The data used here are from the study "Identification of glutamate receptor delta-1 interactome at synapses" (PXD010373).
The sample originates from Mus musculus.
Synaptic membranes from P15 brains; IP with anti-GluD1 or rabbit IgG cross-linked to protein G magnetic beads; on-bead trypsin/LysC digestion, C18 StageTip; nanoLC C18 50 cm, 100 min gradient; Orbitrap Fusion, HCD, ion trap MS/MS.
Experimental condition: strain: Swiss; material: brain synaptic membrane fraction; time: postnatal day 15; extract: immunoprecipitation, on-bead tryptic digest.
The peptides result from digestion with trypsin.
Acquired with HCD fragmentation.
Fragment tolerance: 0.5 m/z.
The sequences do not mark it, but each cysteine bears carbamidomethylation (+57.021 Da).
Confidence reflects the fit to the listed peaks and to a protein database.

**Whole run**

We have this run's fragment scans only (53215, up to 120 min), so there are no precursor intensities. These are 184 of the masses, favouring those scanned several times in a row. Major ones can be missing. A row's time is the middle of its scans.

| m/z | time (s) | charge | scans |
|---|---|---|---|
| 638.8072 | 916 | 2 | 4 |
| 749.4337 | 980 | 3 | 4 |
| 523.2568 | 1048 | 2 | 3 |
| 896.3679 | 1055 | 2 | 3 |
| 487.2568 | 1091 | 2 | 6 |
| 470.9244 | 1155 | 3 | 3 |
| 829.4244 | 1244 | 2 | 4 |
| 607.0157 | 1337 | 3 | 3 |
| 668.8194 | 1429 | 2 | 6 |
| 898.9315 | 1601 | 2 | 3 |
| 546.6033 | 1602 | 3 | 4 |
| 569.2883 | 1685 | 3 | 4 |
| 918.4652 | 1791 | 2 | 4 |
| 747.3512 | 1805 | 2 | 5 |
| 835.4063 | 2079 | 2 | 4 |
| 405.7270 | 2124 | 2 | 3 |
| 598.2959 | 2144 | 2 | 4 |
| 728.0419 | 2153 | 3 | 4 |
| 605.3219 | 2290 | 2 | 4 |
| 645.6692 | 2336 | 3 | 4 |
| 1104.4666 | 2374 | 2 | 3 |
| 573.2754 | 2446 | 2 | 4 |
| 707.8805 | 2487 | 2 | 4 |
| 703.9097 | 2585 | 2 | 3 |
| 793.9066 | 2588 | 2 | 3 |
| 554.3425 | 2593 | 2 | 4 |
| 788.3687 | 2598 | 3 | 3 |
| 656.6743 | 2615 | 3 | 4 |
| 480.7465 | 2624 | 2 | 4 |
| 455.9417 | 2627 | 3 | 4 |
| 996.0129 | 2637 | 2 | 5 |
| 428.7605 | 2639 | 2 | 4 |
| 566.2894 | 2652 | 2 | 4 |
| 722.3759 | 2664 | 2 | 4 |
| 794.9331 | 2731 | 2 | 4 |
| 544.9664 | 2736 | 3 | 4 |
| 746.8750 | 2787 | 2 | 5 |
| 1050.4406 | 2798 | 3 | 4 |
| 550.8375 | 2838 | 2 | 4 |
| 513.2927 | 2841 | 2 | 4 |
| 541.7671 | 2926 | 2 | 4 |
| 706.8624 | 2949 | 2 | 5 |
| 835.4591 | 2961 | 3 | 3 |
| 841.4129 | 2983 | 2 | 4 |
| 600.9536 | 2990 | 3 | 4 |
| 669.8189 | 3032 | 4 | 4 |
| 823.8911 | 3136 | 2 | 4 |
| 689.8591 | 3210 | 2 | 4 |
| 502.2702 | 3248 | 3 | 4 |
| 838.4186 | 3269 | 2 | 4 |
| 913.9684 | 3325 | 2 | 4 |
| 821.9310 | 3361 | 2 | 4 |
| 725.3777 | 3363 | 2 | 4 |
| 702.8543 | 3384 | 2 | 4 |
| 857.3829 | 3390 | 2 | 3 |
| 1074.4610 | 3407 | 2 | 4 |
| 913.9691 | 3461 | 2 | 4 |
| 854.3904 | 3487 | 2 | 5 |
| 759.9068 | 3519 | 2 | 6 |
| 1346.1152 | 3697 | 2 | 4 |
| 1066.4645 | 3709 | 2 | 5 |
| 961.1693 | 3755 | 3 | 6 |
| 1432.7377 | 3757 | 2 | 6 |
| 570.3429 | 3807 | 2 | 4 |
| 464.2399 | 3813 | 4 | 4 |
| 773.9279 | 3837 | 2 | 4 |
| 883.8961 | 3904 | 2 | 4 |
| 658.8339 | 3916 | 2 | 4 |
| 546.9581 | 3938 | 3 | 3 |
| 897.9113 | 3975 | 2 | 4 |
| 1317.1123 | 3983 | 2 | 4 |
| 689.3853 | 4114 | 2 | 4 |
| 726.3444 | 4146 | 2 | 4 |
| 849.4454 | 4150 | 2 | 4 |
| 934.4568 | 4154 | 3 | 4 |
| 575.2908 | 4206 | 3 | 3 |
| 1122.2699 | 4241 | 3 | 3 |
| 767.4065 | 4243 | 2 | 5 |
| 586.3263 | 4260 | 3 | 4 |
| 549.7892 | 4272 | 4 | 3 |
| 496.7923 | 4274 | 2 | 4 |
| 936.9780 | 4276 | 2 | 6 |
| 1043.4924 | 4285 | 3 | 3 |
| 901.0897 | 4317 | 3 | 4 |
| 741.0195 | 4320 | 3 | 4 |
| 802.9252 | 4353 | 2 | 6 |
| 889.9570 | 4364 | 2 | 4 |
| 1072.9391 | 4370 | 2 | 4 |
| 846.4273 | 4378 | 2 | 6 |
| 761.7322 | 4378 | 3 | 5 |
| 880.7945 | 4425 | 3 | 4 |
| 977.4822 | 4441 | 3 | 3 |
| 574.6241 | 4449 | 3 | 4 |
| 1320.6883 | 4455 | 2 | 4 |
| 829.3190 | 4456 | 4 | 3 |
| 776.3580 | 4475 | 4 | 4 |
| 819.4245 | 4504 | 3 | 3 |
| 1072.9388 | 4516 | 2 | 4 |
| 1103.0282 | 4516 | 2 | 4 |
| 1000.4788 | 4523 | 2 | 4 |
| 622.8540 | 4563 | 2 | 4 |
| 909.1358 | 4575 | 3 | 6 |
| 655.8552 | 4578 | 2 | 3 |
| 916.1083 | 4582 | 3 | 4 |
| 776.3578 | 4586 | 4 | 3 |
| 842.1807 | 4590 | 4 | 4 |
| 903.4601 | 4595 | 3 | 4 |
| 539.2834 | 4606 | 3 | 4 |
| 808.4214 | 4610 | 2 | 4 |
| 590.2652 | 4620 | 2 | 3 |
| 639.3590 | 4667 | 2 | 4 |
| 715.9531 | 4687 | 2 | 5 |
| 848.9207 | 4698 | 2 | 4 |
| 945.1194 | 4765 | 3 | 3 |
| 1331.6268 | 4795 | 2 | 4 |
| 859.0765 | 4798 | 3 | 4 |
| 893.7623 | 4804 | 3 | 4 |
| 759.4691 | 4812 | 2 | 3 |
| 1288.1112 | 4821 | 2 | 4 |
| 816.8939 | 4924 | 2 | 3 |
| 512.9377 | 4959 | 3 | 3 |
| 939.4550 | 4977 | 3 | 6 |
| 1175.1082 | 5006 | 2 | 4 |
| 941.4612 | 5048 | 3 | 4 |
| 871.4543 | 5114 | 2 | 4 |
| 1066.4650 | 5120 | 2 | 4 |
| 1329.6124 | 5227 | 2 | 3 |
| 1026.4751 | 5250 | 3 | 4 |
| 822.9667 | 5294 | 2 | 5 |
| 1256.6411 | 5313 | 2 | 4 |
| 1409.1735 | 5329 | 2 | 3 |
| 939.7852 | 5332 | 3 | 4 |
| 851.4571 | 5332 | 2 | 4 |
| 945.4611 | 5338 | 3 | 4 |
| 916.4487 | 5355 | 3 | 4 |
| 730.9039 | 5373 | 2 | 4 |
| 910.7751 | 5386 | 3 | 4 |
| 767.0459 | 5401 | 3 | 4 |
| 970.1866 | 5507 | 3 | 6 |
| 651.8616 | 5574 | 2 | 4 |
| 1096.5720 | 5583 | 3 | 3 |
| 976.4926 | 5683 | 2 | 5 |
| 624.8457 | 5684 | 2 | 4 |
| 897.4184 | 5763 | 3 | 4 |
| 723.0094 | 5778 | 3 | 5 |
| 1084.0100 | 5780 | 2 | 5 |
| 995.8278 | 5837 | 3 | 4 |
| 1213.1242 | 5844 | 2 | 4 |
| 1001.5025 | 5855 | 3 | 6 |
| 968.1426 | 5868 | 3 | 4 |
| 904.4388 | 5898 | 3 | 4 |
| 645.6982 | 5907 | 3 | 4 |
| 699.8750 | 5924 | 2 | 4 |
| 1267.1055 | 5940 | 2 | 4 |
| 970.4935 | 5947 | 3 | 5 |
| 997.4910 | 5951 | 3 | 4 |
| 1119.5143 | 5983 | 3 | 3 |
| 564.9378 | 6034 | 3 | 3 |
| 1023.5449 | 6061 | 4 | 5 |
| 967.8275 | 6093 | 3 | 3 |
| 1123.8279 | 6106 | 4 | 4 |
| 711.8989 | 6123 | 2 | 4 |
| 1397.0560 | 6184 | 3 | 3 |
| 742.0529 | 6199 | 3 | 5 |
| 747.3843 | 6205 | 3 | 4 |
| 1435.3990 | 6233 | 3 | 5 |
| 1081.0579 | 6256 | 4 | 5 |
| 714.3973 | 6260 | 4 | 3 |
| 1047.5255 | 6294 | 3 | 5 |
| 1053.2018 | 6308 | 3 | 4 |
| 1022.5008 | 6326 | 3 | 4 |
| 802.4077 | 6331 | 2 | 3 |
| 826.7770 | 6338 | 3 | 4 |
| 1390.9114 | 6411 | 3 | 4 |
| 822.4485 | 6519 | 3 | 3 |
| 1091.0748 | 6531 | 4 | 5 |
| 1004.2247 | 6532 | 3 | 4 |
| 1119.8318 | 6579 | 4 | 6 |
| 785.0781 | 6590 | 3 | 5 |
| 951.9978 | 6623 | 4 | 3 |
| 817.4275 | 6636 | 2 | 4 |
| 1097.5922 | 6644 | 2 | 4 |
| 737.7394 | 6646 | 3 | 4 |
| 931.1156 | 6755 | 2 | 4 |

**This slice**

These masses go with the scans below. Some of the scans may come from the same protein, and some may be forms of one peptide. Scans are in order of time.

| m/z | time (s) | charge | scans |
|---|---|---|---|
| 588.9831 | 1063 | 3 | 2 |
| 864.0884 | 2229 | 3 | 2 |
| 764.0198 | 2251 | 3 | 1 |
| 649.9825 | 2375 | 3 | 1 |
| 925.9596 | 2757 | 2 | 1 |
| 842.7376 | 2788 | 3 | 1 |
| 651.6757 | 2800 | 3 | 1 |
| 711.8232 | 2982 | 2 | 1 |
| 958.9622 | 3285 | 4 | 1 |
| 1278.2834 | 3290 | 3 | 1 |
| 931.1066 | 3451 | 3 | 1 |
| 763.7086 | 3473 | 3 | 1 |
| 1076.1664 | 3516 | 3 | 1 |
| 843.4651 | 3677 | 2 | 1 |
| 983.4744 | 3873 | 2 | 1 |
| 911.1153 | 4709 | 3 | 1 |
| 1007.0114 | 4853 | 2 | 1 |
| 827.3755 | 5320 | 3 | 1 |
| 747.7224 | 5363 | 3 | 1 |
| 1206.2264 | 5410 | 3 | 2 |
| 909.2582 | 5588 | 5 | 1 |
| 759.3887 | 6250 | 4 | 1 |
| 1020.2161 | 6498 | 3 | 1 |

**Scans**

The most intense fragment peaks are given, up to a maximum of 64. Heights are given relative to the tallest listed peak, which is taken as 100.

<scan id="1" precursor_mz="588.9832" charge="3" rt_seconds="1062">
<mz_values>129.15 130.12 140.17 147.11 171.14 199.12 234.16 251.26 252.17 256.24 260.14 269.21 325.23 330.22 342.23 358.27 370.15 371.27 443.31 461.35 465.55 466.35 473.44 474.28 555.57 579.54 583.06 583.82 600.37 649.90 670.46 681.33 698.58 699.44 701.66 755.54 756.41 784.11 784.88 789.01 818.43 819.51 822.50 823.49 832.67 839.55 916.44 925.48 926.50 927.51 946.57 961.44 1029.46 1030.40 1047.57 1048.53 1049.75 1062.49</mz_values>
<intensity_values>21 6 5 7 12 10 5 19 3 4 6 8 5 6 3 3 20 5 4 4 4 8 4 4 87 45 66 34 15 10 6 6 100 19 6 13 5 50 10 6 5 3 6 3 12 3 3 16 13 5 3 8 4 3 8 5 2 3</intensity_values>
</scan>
Assignment: TPGNPVSSARKPGSAGGPK
Certainty: confident
Explained peaks: 147.11 [y1]; 358.27 [y4]; 670.46 [y8]; 600.37 [y13++]; 649.90 [y14++]; 698.58 [y15++]; 466.35 [y15+++]; 755.54 [y16++]; 784.11 [y17++]; 832.67 [y18++]; 555.57 [y18+++]; 199.12 [b2]; 256.24 [b3]; 370.15 [b4]; 129.15 [y1-H2O]; 171.14 [a2]; 583.06 [precursor-H2O+++]; 371.27 [b4 M+1]

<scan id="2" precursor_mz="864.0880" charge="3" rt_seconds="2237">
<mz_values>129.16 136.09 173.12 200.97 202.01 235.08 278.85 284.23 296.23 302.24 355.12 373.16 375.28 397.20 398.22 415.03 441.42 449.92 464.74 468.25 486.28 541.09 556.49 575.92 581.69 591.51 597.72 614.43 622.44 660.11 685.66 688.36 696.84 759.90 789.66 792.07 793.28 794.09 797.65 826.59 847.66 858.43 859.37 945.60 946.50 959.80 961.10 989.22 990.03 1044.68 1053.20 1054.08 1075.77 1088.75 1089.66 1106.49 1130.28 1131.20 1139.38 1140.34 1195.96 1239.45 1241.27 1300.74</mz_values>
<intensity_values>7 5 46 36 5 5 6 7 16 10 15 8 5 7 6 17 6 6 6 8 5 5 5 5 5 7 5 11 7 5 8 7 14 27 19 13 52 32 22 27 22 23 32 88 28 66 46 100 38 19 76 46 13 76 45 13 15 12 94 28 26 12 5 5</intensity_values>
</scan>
Assignment: ISITAQSSTDSAHESFTAAEGPARR
Certainty: confident
Explained peaks: 556.49 [y5]; 278.85 [y5++]; 685.66 [y6]; 464.74 [y9++]; 1075.77 [y10]; 945.60 [y18++]; 989.22 [y19++]; 1053.20 [y20++]; 1088.75 [y21++]; 1139.38 [y22++]; 759.90 [y22+++]; 1195.96 [y23++]; 797.65 [y23+++]; 1239.45 [y24++]; 826.59 [y24+++]; 200.97 [b2]; 415.03 [b4]; 486.28 [b5]; 614.43 [b6]; 296.23 [b3-H2O]; 397.20 [b4-H2O]; 468.25 [b5-H2O]; 173.12 [a2]; 1130.28 [y22-H2O++ or b23++]; 858.43 [precursor-H2O+++]

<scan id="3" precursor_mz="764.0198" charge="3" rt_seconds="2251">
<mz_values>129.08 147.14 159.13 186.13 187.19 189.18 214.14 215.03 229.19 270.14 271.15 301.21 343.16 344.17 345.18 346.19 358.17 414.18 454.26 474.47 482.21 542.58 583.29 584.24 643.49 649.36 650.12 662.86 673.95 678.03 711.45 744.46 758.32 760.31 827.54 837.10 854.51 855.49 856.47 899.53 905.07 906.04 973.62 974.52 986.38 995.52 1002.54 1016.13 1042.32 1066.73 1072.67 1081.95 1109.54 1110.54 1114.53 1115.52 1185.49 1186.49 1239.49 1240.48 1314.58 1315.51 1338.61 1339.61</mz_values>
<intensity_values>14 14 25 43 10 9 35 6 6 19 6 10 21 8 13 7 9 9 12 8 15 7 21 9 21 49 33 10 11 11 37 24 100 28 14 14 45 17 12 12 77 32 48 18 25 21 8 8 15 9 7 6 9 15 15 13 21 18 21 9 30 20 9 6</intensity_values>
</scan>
Assignment: SAWHTMMVSQGRDGYPGAGPGK
Certainty: confident
Explained peaks: 147.14 [y1]; 301.21 [y3]; 358.17 [y4]; 673.95 [y14++]; 905.07 [y18++]; 973.62 [y19++]; 649.36 [y19+++]; 1066.73 [y20++]; 711.45 [y20+++]; 345.18 [b3]; 482.21 [b4]; 744.46 [b13++]; 995.52 [b19++]; 1072.67 [b21++]; 129.08 [y1-H2O]; 186.13 [y2-H2O]; 1114.53 [y12-NH3]; 678.03 [b12-H2O++]; 454.26 [a4]; 583.29 [y7 or b5]; 854.51 [y17++ or b15++]; 758.32 [precursor-H2O+++]

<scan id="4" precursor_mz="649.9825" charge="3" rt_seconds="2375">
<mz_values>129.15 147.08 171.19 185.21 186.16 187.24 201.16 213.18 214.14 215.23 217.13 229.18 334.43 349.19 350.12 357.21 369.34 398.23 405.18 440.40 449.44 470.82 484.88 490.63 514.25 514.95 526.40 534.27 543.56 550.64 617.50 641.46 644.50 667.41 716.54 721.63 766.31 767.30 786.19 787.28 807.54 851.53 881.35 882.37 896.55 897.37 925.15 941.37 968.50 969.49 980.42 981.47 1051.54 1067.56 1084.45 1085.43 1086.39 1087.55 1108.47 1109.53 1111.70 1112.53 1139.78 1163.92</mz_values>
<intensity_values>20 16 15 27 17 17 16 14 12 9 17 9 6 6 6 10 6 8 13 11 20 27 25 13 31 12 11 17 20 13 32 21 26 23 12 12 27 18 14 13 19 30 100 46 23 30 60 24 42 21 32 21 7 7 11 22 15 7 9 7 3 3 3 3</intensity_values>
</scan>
Assignment: VGGPSKEGGAGAVDEDDFIK
Certainty: confident
Explained peaks: 147.08 [y1]; 766.31 [y6]; 881.35 [y7]; 980.42 [y8]; 1051.54 [y9]; 1108.47 [y10]; 896.55 [y18++]; 925.15 [y19++]; 398.23 [b5]; 897.37 [b11]; 449.44 [b11++]; 968.50 [b12]; 484.88 [b12++]; 1067.56 [b13]; 534.27 [b13++]; 440.40 [b11-H2O++]; 129.15 [a2 or y1-H2O]; 526.40 [y9++ or b6]; 882.37 [y7 M+1]; 969.49 [b12 M+1]; 981.47 [y8 M+1]; 1109.53 [y10 M+1]

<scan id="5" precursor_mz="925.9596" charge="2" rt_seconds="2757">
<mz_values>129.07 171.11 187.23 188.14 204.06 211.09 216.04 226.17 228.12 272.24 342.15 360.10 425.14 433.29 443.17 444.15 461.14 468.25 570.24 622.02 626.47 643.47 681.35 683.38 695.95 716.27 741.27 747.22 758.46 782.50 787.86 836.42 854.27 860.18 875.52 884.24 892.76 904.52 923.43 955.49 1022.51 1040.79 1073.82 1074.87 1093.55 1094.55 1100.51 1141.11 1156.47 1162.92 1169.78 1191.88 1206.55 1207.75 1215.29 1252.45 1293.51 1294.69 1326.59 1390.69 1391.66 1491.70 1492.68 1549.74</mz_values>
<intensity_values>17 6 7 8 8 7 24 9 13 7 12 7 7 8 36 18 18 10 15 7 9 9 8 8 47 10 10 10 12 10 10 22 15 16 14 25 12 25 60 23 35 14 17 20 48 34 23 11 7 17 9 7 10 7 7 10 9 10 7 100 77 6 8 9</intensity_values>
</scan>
Assignment: NTSGTPSIAVSGTSLSSER
Certainty: confident
Explained peaks: 836.42 [y8]; 923.43 [y9]; 1022.51 [y10]; 1093.55 [y11]; 1206.55 [y12]; 1293.51 [y13]; 1390.69 [y14]; 695.95 [y14++]; 1491.70 [y15]; 216.04 [b2]; 360.10 [b4]; 461.14 [b5]; 758.46 [b8]; 342.15 [b4-H2O]; 443.17 [b5-H2O]; 741.27 [b8-NH3]; 1156.47 [b13-NH3]; 188.14 [a2]; 433.29 [a5]; 1094.55 [y11 M+1]; 1207.75 [y12 M+1]; 1391.66 [y14 M+1]

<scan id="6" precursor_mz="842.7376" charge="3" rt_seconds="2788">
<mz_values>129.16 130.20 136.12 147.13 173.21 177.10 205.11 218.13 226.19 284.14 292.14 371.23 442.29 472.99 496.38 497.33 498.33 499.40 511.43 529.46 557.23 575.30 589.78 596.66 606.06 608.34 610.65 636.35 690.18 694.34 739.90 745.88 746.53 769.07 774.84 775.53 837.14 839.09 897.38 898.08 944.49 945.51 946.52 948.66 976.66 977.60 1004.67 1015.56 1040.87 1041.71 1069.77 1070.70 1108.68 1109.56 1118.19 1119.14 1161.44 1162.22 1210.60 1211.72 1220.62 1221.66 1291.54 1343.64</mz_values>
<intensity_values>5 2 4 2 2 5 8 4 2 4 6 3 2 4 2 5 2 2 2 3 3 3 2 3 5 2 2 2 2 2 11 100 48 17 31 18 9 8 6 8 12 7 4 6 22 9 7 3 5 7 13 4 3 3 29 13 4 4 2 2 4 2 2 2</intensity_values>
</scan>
Assignment: GFSPGEGTSEGNSVYLPKPSTSEAK
Certainty: probable
Explained peaks: 147.13 [y1]; 218.13 [y2]; 944.49 [y9]; 472.99 [y9++]; 529.46 [y10++]; 1220.62 [y11]; 897.38 [y17++]; 976.66 [y19++]; 1069.77 [y21++]; 1118.19 [y22++]; 745.88 [y22+++]; 774.84 [y23+++]; 205.11 [b2]; 292.14 [b3]; 575.30 [b6]; 129.16 [y1-H2O]; 739.90 [y22-H2O+++]; 371.23 [b4-H2O]; 557.23 [b6-H2O]; 177.10 [a2]; 769.07 [y23-H2O+++ or y23-NH3+++]; 837.14 [precursor-H2O+++]; 136.12 [imm. Y]; 945.51 [y9 M+1]; 1221.66 [y11 M+1]

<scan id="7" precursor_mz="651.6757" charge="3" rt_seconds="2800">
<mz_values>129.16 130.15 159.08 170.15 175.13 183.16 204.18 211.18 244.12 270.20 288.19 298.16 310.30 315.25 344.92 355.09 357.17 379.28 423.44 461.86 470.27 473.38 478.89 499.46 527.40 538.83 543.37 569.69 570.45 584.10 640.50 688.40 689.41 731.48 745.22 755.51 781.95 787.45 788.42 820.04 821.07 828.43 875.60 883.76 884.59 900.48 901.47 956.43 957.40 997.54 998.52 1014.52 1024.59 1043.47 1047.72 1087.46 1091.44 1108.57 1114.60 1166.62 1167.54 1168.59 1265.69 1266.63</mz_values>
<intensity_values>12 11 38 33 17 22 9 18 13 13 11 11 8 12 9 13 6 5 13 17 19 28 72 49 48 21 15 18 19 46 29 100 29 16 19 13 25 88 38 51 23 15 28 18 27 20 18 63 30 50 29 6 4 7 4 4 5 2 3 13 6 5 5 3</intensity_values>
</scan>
Assignment: WQERPMQPLVSQGQLR
Certainty: confident
Explained peaks: 175.13 [y1]; 288.19 [y2]; 473.38 [y4]; 688.40 [y6]; 344.92 [y6++]; 787.45 [y7]; 900.48 [y8]; 997.54 [y9]; 499.46 [y9++]; 755.51 [y13++]; 820.04 [y14++]; 315.25 [b2]; 828.43 [b6]; 956.43 [b7]; 478.89 [b7++]; 527.40 [b8++]; 1166.62 [b9]; 584.10 [b9++]; 1265.69 [b10]; 270.20 [y2-H2O]; 1108.57 [y10-NH3]; 298.16 [b2-NH3]; 159.08 [imm. W]; 689.41 [y6 M+1]; 788.42 [y7 M+1]; 957.40 [b7 M+1]; 998.52 [y9 M+1]; 1167.54 [b9 M+1]; 1266.63 [b10 M+1]

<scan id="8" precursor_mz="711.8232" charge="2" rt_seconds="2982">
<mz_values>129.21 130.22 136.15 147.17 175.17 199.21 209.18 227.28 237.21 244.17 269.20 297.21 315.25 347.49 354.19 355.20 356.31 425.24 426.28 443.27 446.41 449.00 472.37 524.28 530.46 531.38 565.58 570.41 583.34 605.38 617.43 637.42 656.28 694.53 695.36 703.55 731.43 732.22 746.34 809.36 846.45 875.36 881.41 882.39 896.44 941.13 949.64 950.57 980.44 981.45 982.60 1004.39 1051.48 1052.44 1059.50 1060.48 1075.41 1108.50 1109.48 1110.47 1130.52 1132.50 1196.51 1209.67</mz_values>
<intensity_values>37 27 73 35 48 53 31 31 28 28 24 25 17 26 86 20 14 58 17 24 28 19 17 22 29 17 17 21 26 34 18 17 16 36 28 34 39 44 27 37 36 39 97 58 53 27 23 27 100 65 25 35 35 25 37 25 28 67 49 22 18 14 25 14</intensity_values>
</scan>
Relative to scan 4, the neutral mass is about 525.29 Da lighter. The peaks in common include scan 4's y1, y7, y8, y9 and y10. Shifted by that mass: scan 4's b12 to 443.27 (b6 here).
Assignment: EGGAGAVDEDDFIK
Certainty: confident
Explained peaks: 147.17 [y1]; 637.42 [y5]; 881.41 [y7]; 980.44 [y8]; 1051.48 [y9]; 1108.50 [y10]; 244.17 [b3]; 315.25 [b4]; 443.27 [b6]; 297.21 [b4-H2O]; 354.19 [b5-H2O]; 425.24 [b6-H2O]; 524.28 [b7-H2O]; 355.20 [b5-H2O M+1]; 426.28 [b6-H2O M+1]; 882.39 [y7 M+1]; 981.45 [y8 M+1]; 1052.44 [y9 M+1]; 1109.48 [y10 M+1]

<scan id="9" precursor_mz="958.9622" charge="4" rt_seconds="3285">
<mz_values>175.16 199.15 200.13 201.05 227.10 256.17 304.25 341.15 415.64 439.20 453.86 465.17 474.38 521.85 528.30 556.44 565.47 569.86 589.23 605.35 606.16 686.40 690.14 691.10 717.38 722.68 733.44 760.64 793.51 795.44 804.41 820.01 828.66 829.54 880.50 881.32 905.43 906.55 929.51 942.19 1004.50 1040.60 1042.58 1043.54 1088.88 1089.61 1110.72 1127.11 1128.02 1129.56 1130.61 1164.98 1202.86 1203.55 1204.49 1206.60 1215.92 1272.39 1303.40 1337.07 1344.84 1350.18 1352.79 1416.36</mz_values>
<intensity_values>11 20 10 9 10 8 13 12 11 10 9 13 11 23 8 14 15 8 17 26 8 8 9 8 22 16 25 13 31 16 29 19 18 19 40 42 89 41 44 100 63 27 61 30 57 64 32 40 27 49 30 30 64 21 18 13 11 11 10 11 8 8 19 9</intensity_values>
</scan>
Assignment: RPSFSSAPVISPASNSAPANSNSNSNSSLVTSQDAVER
Certainty: probable
Explained peaks: 175.16 [y1]; 304.25 [y2]; 474.38 [y4]; 589.23 [y5]; 717.38 [y6]; 804.41 [y7]; 905.43 [y8]; 1004.50 [y9]; 1040.60 [y20++]; 1088.88 [y21++]; 1352.79 [y27++]; 341.15 [b3]; 733.44 [b7]; 415.64 [b8++]; 929.51 [b9]; 465.17 [b9++]; 1042.58 [b10]; 521.85 [b10++]; 1129.56 [b11]; 565.47 [b11++]; 793.51 [b16++]; 906.55 [y8 M+1]; 1043.54 [b10 M+1]; 1130.61 [b11 M+1]

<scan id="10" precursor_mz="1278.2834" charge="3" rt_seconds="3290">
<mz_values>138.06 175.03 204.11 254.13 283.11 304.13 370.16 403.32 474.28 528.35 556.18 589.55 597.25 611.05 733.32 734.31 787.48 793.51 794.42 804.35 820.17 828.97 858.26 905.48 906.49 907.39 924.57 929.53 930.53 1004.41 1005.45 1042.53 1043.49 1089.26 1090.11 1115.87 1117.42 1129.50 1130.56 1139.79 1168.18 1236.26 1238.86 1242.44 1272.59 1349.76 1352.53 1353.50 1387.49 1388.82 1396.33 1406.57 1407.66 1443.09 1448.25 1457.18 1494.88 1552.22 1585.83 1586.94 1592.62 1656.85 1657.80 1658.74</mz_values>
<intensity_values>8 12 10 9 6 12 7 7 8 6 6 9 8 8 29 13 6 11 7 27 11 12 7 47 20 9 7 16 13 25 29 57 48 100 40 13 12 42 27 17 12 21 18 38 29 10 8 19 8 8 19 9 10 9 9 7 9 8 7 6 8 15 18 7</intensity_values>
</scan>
Same neutral mass as scan 9, at another charge and at about the same time. Recurring here: that scan's y1, y2, y4, y7, y8, y9, y21++ and y27++.
Assignment: RPSFSSAPVISPASNSAPANSNSNSNSSLVTSQDAVER
Certainty: probable
Explained peaks: 175.03 [y1]; 304.13 [y2]; 403.32 [y3]; 474.28 [y4]; 804.35 [y7]; 905.48 [y8]; 1004.41 [y9]; 1117.42 [y10]; 1089.26 [y21++]; 1168.18 [y23++]; 1352.53 [y27++]; 1396.33 [y28++]; 254.13 [b2]; 733.32 [b7]; 929.53 [b9]; 1042.53 [b10]; 1129.50 [b11]; 1585.83 [b16]; 793.51 [b16++]; 1656.85 [b17]; 828.97 [b17++]; 787.48 [y7-NH3]; 1349.76 [b28-H2O++]; 1406.57 [b29-H2O++ or b29-NH3++]; 1272.59 [precursor-H2O+++]; 734.31 [b7 M+1]; 906.49 [y8 M+1]; 1043.49 [b10 M+1]; 1130.56 [b11 M+1]; 1586.94 [b16 M+1]; 1657.80 [b17 M+1]

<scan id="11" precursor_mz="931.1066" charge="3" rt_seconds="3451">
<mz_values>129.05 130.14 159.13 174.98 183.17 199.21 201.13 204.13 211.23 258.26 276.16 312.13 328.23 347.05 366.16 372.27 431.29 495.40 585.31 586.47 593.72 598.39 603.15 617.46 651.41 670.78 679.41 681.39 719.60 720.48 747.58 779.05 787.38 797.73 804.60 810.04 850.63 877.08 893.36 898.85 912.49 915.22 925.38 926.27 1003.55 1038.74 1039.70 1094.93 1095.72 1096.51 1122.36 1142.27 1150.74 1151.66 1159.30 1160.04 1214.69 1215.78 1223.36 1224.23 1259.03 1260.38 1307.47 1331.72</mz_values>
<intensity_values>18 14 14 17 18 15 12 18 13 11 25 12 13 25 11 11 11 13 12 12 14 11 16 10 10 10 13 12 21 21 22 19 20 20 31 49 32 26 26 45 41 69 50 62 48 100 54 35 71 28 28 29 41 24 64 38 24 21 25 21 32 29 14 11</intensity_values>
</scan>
Assignment: SGMAQQIAYEMHLEQQSEGELQKR
Certainty: probable
Explained peaks: 174.98 [y1]; 431.29 [y3]; 1331.72 [y11]; 1038.74 [y17++]; 1094.93 [y18++]; 1159.30 [y19++]; 1223.36 [y20++]; 1259.03 [y21++]; 276.16 [b3]; 347.05 [b4]; 603.15 [b6]; 787.38 [b8]; 585.31 [b6-H2O]; 850.63 [b15-H2O++]; 925.38 [precursor-H2O+++]

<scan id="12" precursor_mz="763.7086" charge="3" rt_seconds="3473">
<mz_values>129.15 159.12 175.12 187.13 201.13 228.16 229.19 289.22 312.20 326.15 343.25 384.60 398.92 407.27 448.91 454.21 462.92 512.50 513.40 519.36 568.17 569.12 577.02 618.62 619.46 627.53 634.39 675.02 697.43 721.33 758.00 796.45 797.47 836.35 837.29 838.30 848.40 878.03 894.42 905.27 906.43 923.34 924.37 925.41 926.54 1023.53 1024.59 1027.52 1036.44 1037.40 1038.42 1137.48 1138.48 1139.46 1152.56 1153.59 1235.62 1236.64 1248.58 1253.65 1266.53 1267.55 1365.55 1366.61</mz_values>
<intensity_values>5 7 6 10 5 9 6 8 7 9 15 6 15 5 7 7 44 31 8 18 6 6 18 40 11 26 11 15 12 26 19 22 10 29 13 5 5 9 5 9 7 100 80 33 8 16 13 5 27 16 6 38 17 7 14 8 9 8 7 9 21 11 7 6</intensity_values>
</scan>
Assignment: WRPSIGVQVETISDSDTENR
Certainty: confident
Explained peaks: 175.12 [y1]; 289.22 [y2]; 519.36 [y4]; 721.33 [y6]; 836.35 [y7]; 923.34 [y8]; 1036.44 [y9]; 1137.48 [y10]; 1266.53 [y11]; 1365.55 [y12]; 343.25 [b2]; 697.43 [b6]; 796.45 [b7]; 398.92 [b7++]; 462.92 [b8++]; 1023.53 [b9]; 512.50 [b9++]; 1152.56 [b10]; 577.02 [b10++]; 1253.65 [b11]; 627.53 [b11++]; 905.27 [y8-H2O]; 1248.58 [y11-H2O]; 326.15 [b2-NH3]; 1235.62 [b11-H2O]; 618.62 [b11-H2O++]; 675.02 [b12-H2O++ or y12-NH3++]; 758.00 [precursor-H2O+++]; 797.47 [b7 M+1]; 837.29 [y7 M+1]; 1024.59 [b9 M+1]; 1037.40 [y9 M+1]; 1138.48 [y10 M+1]; 1153.59 [b10 M+1]; 1267.55 [y11 M+1]

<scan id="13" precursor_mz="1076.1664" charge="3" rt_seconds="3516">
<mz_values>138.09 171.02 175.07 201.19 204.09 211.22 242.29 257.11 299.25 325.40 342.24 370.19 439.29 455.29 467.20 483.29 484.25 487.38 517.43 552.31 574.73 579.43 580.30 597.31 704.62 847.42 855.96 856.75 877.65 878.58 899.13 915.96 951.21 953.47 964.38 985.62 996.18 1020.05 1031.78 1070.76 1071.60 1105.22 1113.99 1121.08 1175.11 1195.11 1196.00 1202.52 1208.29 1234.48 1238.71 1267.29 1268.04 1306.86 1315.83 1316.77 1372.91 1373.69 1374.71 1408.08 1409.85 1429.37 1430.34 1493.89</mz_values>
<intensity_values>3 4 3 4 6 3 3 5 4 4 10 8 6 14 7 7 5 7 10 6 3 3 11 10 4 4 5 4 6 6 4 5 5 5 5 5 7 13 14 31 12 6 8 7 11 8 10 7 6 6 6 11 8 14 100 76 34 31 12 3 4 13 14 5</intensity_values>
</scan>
Assignment: LGAGALNPGSYASLEDTSDKMDGTASDDGRVR
Certainty: confident
Explained peaks: 175.07 [y1]; 487.38 [y4]; 517.43 [y10++]; 574.73 [y11++]; 855.96 [y16++]; 1113.99 [y21++]; 1195.11 [y22++]; 1238.71 [y23++]; 1267.29 [y24++]; 1315.83 [y25++]; 1372.91 [y26++]; 1429.37 [y27++]; 171.02 [b2]; 242.29 [b3]; 299.25 [b4]; 370.19 [b5]; 483.29 [b6]; 597.31 [b7]; 257.11 [y2-NH3]; 1306.86 [y25-H2O++]; 579.43 [b7-H2O]; 342.24 [a5]; 455.29 [a6]; 580.30 [b7-NH3 or b13++]

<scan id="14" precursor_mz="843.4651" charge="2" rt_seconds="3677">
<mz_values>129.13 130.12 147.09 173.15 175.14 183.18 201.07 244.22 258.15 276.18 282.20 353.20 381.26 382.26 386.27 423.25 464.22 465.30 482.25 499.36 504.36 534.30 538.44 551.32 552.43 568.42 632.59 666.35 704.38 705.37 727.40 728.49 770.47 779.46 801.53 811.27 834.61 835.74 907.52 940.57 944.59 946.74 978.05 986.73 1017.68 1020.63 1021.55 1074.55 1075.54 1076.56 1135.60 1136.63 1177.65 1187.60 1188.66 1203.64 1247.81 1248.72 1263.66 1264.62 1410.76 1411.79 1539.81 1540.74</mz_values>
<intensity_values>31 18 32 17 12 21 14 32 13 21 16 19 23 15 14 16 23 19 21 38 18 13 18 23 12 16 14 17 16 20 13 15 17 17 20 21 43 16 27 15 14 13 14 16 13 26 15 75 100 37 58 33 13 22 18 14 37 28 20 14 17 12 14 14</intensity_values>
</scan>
Assignment: GATRLPPTLLDQFEK
Certainty: confident
Explained peaks: 147.09 [y1]; 276.18 [y2]; 423.25 [y3]; 551.32 [y4]; 666.35 [y5]; 1187.60 [y10]; 386.27 [b4]; 499.36 [b5]; 907.52 [b9]; 1020.63 [b10]; 1135.60 [b11]; 1263.66 [b12]; 632.59 [b12++]; 1410.76 [b13]; 1539.81 [b14]; 258.15 [y2-H2O]; 534.30 [y4-NH3]; 482.25 [b5-NH3]; 129.13 [b2 or y1-H2O]; 568.42 [a6 or b11++]; 770.47 [b14++ or y13-H2O++]; 779.46 [y6 or y13++]; 834.61 [precursor-H2O++]; 1021.55 [b10 M+1]; 1136.63 [b11 M+1]; 1188.66 [y10 M+1]; 1264.62 [b12 M+1]; 1411.79 [b13 M+1]; 1540.74 [b14 M+1]

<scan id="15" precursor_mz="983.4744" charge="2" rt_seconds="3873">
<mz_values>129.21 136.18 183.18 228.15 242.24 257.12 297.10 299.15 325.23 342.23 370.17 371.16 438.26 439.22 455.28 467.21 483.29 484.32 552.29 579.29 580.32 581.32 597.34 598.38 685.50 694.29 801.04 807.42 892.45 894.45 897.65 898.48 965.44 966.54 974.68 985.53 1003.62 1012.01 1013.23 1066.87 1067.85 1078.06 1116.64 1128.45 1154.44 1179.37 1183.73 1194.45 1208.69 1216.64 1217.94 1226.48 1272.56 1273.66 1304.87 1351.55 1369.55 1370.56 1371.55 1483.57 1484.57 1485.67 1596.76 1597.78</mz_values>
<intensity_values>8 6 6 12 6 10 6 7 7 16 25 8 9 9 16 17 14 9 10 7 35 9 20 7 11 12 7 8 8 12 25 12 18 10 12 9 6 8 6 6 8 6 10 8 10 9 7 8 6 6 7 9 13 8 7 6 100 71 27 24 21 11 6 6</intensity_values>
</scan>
Relative to scan 13, this peptide measures about 1260.54 Da lighter. Shared peaks include scan 13's b3, b4, b5, b6 and b7. Shifted by that mass, divided by the ion's charge: scan 13's y25++ to 685.50 (y13++ here).
Assignment: LGAGALNPGSYASLEDTSDK
Certainty: confident
Explained peaks: 807.42 [y7]; 894.45 [y8]; 965.44 [y9]; 1128.45 [y10]; 1272.56 [y12]; 1369.55 [y13]; 685.50 [y13++]; 1483.57 [y14]; 1596.76 [y15]; 242.24 [b3]; 299.15 [b4]; 370.17 [b5]; 483.29 [b6]; 597.34 [b7]; 1351.55 [y13-H2O]; 579.29 [b7-H2O]; 580.32 [b7-NH3]; 342.23 [a5]; 455.28 [a6]; 694.29 [y6 or b8]; 974.68 [precursor-H2O++]; 136.18 [imm. Y]; 371.16 [b5 M+1]; 581.32 [b7-NH3 M+1]; 598.38 [b7 M+1]; 966.54 [y9 M+1]; 1273.66 [y12 M+1]; 1370.56 [y13 M+1]; 1484.57 [y14 M+1]; 1597.78 [y15 M+1]

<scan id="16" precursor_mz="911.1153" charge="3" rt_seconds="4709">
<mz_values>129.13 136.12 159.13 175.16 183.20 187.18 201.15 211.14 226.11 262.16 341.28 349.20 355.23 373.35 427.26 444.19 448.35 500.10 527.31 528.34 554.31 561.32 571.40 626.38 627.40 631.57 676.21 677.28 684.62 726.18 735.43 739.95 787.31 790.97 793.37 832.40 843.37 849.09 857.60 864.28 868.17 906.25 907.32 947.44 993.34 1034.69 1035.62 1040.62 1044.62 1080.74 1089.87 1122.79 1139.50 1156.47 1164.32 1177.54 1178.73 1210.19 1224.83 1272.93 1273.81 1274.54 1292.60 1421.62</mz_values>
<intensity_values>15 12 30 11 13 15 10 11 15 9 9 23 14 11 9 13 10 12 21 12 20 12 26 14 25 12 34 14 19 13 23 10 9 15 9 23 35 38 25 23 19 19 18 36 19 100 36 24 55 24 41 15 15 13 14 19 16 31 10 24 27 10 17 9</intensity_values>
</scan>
Assignment: SVPGALDKDLNSLEDTEDGVDLVSSR
Certainty: confident
Explained peaks: 175.16 [y1]; 262.16 [y2]; 349.20 [y3]; 448.35 [y4]; 561.32 [y5]; 676.21 [y6]; 832.40 [y8]; 947.44 [y9]; 1177.54 [y11]; 1292.60 [y12]; 1421.62 [y13]; 1224.83 [y23++]; 1272.93 [y24++]; 849.09 [y24+++]; 187.18 [b2]; 341.28 [b4]; 1274.54 [y12-H2O]; 159.13 [a2]; 677.28 [y6 M+1]; 1178.73 [y11 M+1]

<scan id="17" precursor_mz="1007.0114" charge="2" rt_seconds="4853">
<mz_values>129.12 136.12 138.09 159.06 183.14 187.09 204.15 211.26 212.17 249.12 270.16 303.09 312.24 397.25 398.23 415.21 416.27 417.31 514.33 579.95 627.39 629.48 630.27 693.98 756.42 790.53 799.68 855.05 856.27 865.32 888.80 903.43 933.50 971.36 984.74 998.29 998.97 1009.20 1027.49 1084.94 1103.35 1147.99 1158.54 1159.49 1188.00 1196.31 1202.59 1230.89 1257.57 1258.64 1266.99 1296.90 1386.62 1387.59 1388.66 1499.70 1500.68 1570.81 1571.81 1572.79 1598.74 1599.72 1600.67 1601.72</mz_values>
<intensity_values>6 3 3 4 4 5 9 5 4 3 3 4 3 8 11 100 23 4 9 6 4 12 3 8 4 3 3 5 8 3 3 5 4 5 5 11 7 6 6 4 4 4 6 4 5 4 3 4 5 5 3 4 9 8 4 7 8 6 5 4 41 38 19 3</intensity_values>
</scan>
Assignment: [Acetyl]-MEIPRQTEMVELVPNGK
Certainty: confident
Explained peaks: 204.15 [y2]; 415.21 [y4]; 514.33 [y5]; 627.39 [y6]; 756.42 [y7]; 1500.68 [y13]; 856.27 [y15++]; 303.09 [b2]; 1027.49 [b8]; 1158.54 [b9]; 1257.57 [b10]; 629.48 [b10++]; 1386.62 [b11]; 693.98 [b11++]; 1499.70 [b12]; 1598.74 [b13]; 129.12 [y1-H2O]; 187.09 [y2-NH3]; 397.25 [y4-H2O]; 1570.81 [a13]; 398.23 [y4-NH3 or b3-H2O]; 998.29 [precursor-H2O++]; 1159.49 [b9 M+1]; 1387.59 [b11 M+1]; 1599.72 [b13 M+1]

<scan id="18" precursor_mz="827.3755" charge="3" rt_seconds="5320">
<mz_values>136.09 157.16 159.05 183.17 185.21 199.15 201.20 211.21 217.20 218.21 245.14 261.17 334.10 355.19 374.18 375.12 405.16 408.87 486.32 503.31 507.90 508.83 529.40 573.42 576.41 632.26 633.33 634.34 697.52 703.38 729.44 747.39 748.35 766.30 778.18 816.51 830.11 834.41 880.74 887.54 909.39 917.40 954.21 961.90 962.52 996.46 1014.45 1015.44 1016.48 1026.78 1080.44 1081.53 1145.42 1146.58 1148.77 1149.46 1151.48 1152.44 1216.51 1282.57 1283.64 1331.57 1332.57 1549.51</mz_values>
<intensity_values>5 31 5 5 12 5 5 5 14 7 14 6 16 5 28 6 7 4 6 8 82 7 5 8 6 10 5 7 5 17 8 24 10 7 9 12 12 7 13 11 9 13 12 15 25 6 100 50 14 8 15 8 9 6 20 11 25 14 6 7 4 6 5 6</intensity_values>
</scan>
Assignment: AIPFEPYISMDAMPGMQDMHAK
Certainty: confident
Explained peaks: 355.19 [y3]; 486.32 [y4]; 729.44 [y6]; 917.40 [y8]; 1014.45 [y9]; 507.90 [y9++]; 1145.42 [y10]; 573.42 [y10++]; 1216.51 [y11]; 1331.57 [y12]; 1549.51 [y14]; 961.90 [y17++]; 1026.78 [y18++]; 1148.77 [y20++]; 185.21 [b2]; 1149.46 [b10]; 201.20 [y2-NH3]; 996.46 [y9-H2O]; 157.16 [a2]; 136.09 [imm. Y]; 1015.44 [y9 M+1]; 1146.58 [y10 M+1]; 1332.57 [y12 M+1]

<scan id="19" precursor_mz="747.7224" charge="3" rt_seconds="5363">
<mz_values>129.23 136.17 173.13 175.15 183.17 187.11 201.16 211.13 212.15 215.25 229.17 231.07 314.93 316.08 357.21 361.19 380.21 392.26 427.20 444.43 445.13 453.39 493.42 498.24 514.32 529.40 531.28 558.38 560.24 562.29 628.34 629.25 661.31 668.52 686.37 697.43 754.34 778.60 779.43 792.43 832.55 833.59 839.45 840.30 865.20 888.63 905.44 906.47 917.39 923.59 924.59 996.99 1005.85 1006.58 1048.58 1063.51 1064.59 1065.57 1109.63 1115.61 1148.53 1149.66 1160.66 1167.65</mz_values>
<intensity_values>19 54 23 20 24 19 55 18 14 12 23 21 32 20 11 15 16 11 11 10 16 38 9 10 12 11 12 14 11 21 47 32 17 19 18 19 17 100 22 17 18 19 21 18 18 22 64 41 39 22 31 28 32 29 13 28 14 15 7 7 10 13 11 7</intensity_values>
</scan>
Assignment: SIEDLQPPNALSAPFTNSLAR
Certainty: confident
Explained peaks: 175.15 [y1]; 560.24 [y5]; 661.31 [y6]; 905.44 [y8]; 453.39 [y8++]; 1063.51 [y10]; 778.60 [y15++]; 201.16 [b2]; 445.13 [b4]; 558.38 [b5]; 686.37 [b6]; 1065.57 [b10]; 229.17 [y2-NH3]; 183.17 [b2-H2O]; 427.20 [b4-H2O]; 832.55 [b16-H2O++]; 173.13 [a2]; 906.47 [y8 M+1]; 1064.59 [y10 M+1]

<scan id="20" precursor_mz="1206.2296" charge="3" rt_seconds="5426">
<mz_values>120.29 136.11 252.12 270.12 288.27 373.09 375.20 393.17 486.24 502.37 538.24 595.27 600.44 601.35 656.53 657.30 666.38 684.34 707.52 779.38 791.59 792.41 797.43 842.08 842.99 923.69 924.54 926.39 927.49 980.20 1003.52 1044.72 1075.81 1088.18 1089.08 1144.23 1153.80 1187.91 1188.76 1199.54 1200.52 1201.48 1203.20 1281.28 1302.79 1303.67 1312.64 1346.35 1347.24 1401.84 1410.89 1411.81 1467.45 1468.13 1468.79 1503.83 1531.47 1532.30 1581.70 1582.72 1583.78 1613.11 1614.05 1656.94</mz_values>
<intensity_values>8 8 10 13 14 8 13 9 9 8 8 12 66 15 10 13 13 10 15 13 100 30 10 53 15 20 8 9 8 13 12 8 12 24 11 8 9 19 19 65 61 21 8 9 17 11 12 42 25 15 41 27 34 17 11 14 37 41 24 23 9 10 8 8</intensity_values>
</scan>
Assignment: ASFSYGALESNDSISELYTPATLPVMQEEHSSR
Certainty: confident
Explained peaks: 486.24 [y4]; 373.09 [y6++]; 1003.52 [y8]; 502.37 [y8++]; 1199.54 [y10]; 600.44 [y10++]; 1312.64 [y11]; 707.52 [y12++]; 1581.70 [y14]; 791.59 [y14++]; 842.08 [y15++]; 923.69 [y16++]; 980.20 [y17++]; 1044.72 [y18++]; 1088.18 [y19++]; 1187.91 [y21++]; 1302.79 [y23++]; 1346.35 [y24++]; 1410.89 [y25++]; 1467.45 [y26++]; 1531.47 [y28++]; 1613.11 [y29++]; 1075.81 [y29+++]; 393.17 [b4]; 684.34 [b7]; 797.43 [b8]; 926.39 [b9]; 1401.84 [y25-H2O++]; 288.27 [b3-H2O]; 375.20 [b4-H2O]; 538.24 [b5-H2O]; 595.27 [b6-H2O]; 666.38 [b7-H2O]; 779.38 [b8-H2O]; 1144.23 [b22-H2O++]; 120.29 [imm. F]; 136.11 [imm. Y]; 1582.72 [y14 M+1]

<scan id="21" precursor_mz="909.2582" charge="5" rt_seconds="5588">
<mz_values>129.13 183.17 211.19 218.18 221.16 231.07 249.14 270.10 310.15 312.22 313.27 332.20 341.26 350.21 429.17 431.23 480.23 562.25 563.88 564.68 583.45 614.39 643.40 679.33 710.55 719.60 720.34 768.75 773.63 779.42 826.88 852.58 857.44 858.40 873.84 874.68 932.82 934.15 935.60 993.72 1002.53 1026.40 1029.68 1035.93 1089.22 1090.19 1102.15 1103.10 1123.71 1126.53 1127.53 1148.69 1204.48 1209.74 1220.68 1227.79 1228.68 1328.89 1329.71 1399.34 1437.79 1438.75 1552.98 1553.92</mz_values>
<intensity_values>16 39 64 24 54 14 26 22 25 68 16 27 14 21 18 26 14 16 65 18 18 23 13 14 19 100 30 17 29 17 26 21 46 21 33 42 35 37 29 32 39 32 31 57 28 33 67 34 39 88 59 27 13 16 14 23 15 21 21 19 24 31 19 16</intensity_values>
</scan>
Assignment: no peptide assigned

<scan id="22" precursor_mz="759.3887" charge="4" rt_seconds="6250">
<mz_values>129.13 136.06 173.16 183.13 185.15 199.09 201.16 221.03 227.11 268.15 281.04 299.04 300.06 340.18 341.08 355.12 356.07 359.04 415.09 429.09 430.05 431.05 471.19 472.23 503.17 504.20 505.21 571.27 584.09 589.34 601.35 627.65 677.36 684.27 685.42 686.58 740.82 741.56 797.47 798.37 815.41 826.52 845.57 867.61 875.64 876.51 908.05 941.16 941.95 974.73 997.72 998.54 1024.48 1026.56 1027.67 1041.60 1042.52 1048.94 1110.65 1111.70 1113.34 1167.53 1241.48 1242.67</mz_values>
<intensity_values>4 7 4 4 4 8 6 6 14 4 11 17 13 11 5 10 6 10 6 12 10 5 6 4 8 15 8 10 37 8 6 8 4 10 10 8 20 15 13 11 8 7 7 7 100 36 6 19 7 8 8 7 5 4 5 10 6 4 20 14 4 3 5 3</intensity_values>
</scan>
Assignment: ETLNMLLPEIMPGLIQGYDNSESSVRK
Certainty: confident
Explained peaks: 1241.48 [y11]; 875.64 [y16++]; 584.09 [y16+++]; 941.16 [y17++]; 627.65 [y17+++]; 997.72 [y18++]; 1110.65 [y20++]; 740.82 [y20+++]; 589.34 [b5]; 815.41 [b7]; 1041.60 [b9]; 129.13 [y1-H2O]; 571.27 [b5-H2O]; 684.27 [b6-H2O]; 797.47 [b7-H2O]; 1024.48 [b9-NH3]; 136.06 [imm. Y]; 1042.52 [b9 M+1]; 1242.67 [y11 M+1]

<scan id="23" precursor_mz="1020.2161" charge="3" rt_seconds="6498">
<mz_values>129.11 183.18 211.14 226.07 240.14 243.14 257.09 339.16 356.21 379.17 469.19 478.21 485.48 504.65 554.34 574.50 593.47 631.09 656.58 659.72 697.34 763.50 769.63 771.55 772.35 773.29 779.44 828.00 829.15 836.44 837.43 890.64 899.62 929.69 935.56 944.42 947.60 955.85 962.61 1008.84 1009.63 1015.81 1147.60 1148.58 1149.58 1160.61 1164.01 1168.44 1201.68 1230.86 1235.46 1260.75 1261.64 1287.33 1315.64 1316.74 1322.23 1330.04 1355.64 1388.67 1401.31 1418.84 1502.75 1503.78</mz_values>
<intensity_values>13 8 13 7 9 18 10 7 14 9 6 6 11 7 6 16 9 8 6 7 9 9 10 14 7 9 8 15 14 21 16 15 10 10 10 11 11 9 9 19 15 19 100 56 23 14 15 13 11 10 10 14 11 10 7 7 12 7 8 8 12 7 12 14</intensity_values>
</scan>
Assignment: QQPPSTTTFVLNQINQLPTLGSTIVMTK at M+1
Certainty: probable
Explained peaks: 379.17 [y3]; 478.21 [y4]; 779.44 [y7]; 836.44 [y8]; 1147.60 [y11]; 574.50 [y11++]; 631.09 [y12++]; 1388.67 [y13]; 1502.75 [y14]; 929.69 [y17++]; 1401.31 [y26++]; 257.09 [b2]; 226.07 [b4++]; 899.62 [b16++]; 955.85 [b17++]; 769.63 [b14-H2O++]; 890.64 [b16-H2O++]; 129.11 [y1-H2O or b2++]; 1260.75 [y12 or y23++]; 1148.58 [y11 M+1]; 1503.78 [y14 M+1]

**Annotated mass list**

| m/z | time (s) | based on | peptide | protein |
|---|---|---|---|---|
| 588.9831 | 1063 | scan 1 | TPGNPVSSARKPGSAGGPK | Clasp2 |
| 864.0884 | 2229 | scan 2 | ISITAQSSTDSAHESFTAAEGPARR | Dlgap3 |
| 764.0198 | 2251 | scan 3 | SAWHTMMVSQGRDGYPGAGPGK | Dlgap3 |
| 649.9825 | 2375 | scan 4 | VGGPSKEGGAGAVDEDDFIK | Clasp2 |
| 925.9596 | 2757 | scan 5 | NTSGTPSIAVSGTSLSSER | Sytl5 |
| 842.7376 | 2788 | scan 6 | GFSPGEGTSEGNSVYLPKPSTSEAK | Mtus2 |
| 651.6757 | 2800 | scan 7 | WQERPMQPLVSQGQLR | Igsf9b |
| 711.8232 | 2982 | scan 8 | EGGAGAVDEDDFIK | Clasp2 |
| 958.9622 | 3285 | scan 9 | RPSFSSAPVISPASNSAPANSNSNSNSSLVTSQDAVER | Sbno1 |
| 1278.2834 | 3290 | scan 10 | RPSFSSAPVISPASNSAPANSNSNSNSSLVTSQDAVER | Sbno1 |
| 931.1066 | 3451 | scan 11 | SGMAQQIAYEMHLEQQSEGELQKR | - |
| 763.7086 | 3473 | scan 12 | WRPSIGVQVETISDSDTENR | Dlgap3 |
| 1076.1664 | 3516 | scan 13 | LGAGALNPGSYASLEDTSDKMDGTASDDGRVR | Clasp2 |
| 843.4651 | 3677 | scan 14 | GATRLPPTLLDQFEK | Dlgap3 |
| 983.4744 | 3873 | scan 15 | LGAGALNPGSYASLEDTSDK | Clasp2 |
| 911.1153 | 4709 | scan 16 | SVPGALDKDLNSLEDTEDGVDLVSSR | Sytl5 |
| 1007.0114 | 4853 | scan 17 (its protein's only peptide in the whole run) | [Acetyl]-MEIPRQTEMVELVPNGK | Slc38a3 (rests on one peptide) |
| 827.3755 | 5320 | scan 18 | AIPFEPYISMDAMPGMQDMHAK | Nipal3 |
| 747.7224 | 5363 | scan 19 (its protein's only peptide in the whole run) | SIEDLQPPNALSAPFTNSLAR | Fmnl3 (rests on one peptide) |
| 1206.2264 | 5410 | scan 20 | ASFSYGALESNDSISELYTPATLPVMQEEHSSR | Nipal3 |
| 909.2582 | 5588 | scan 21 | unlabelled | - |
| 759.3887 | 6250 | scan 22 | ETLNMLLPEIMPGLIQGYDNSESSVRK | Clasp2 |
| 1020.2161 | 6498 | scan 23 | QQPPSTTTFVLNQINQLPTLGSTIVMTK at M+1 | a variant or close relative of Sbno1 |

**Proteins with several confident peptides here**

- Scans 1, 4, 8, 13, 15 and 22: 6 peptides of CLIP-associating protein 2 (Clasp2, Q8BRT1). These scans cover residues 40-78, 401-432 and 1204-1230 of its 1286 residues.
- Scans 2, 3, 12 and 14: 4 peptides of Disks large-associated protein 3 (Dlgap3, Q6PFD5). These scans cover residues 114-128, 328-349, 552-576 and 629-648 of its 977 residues.
- Scans 5 and 16: 2 peptides of Synaptotagmin-like protein 5 (Sytl5, Q80T23). These scans cover residues 304-322 and 347-372 of its 753 residues.
- Scans 9, 10 and 23: 2 peptides of Protein strawberry notch homolog 1 (Sbno1, Q689Z5) or of its close relatives.
- Scans 18 and 20: 2 peptides of NIPA-like protein 3 (Nipal3, Q8BGN5). These scans cover residues 331-352 and 362-394 of its 410 residues.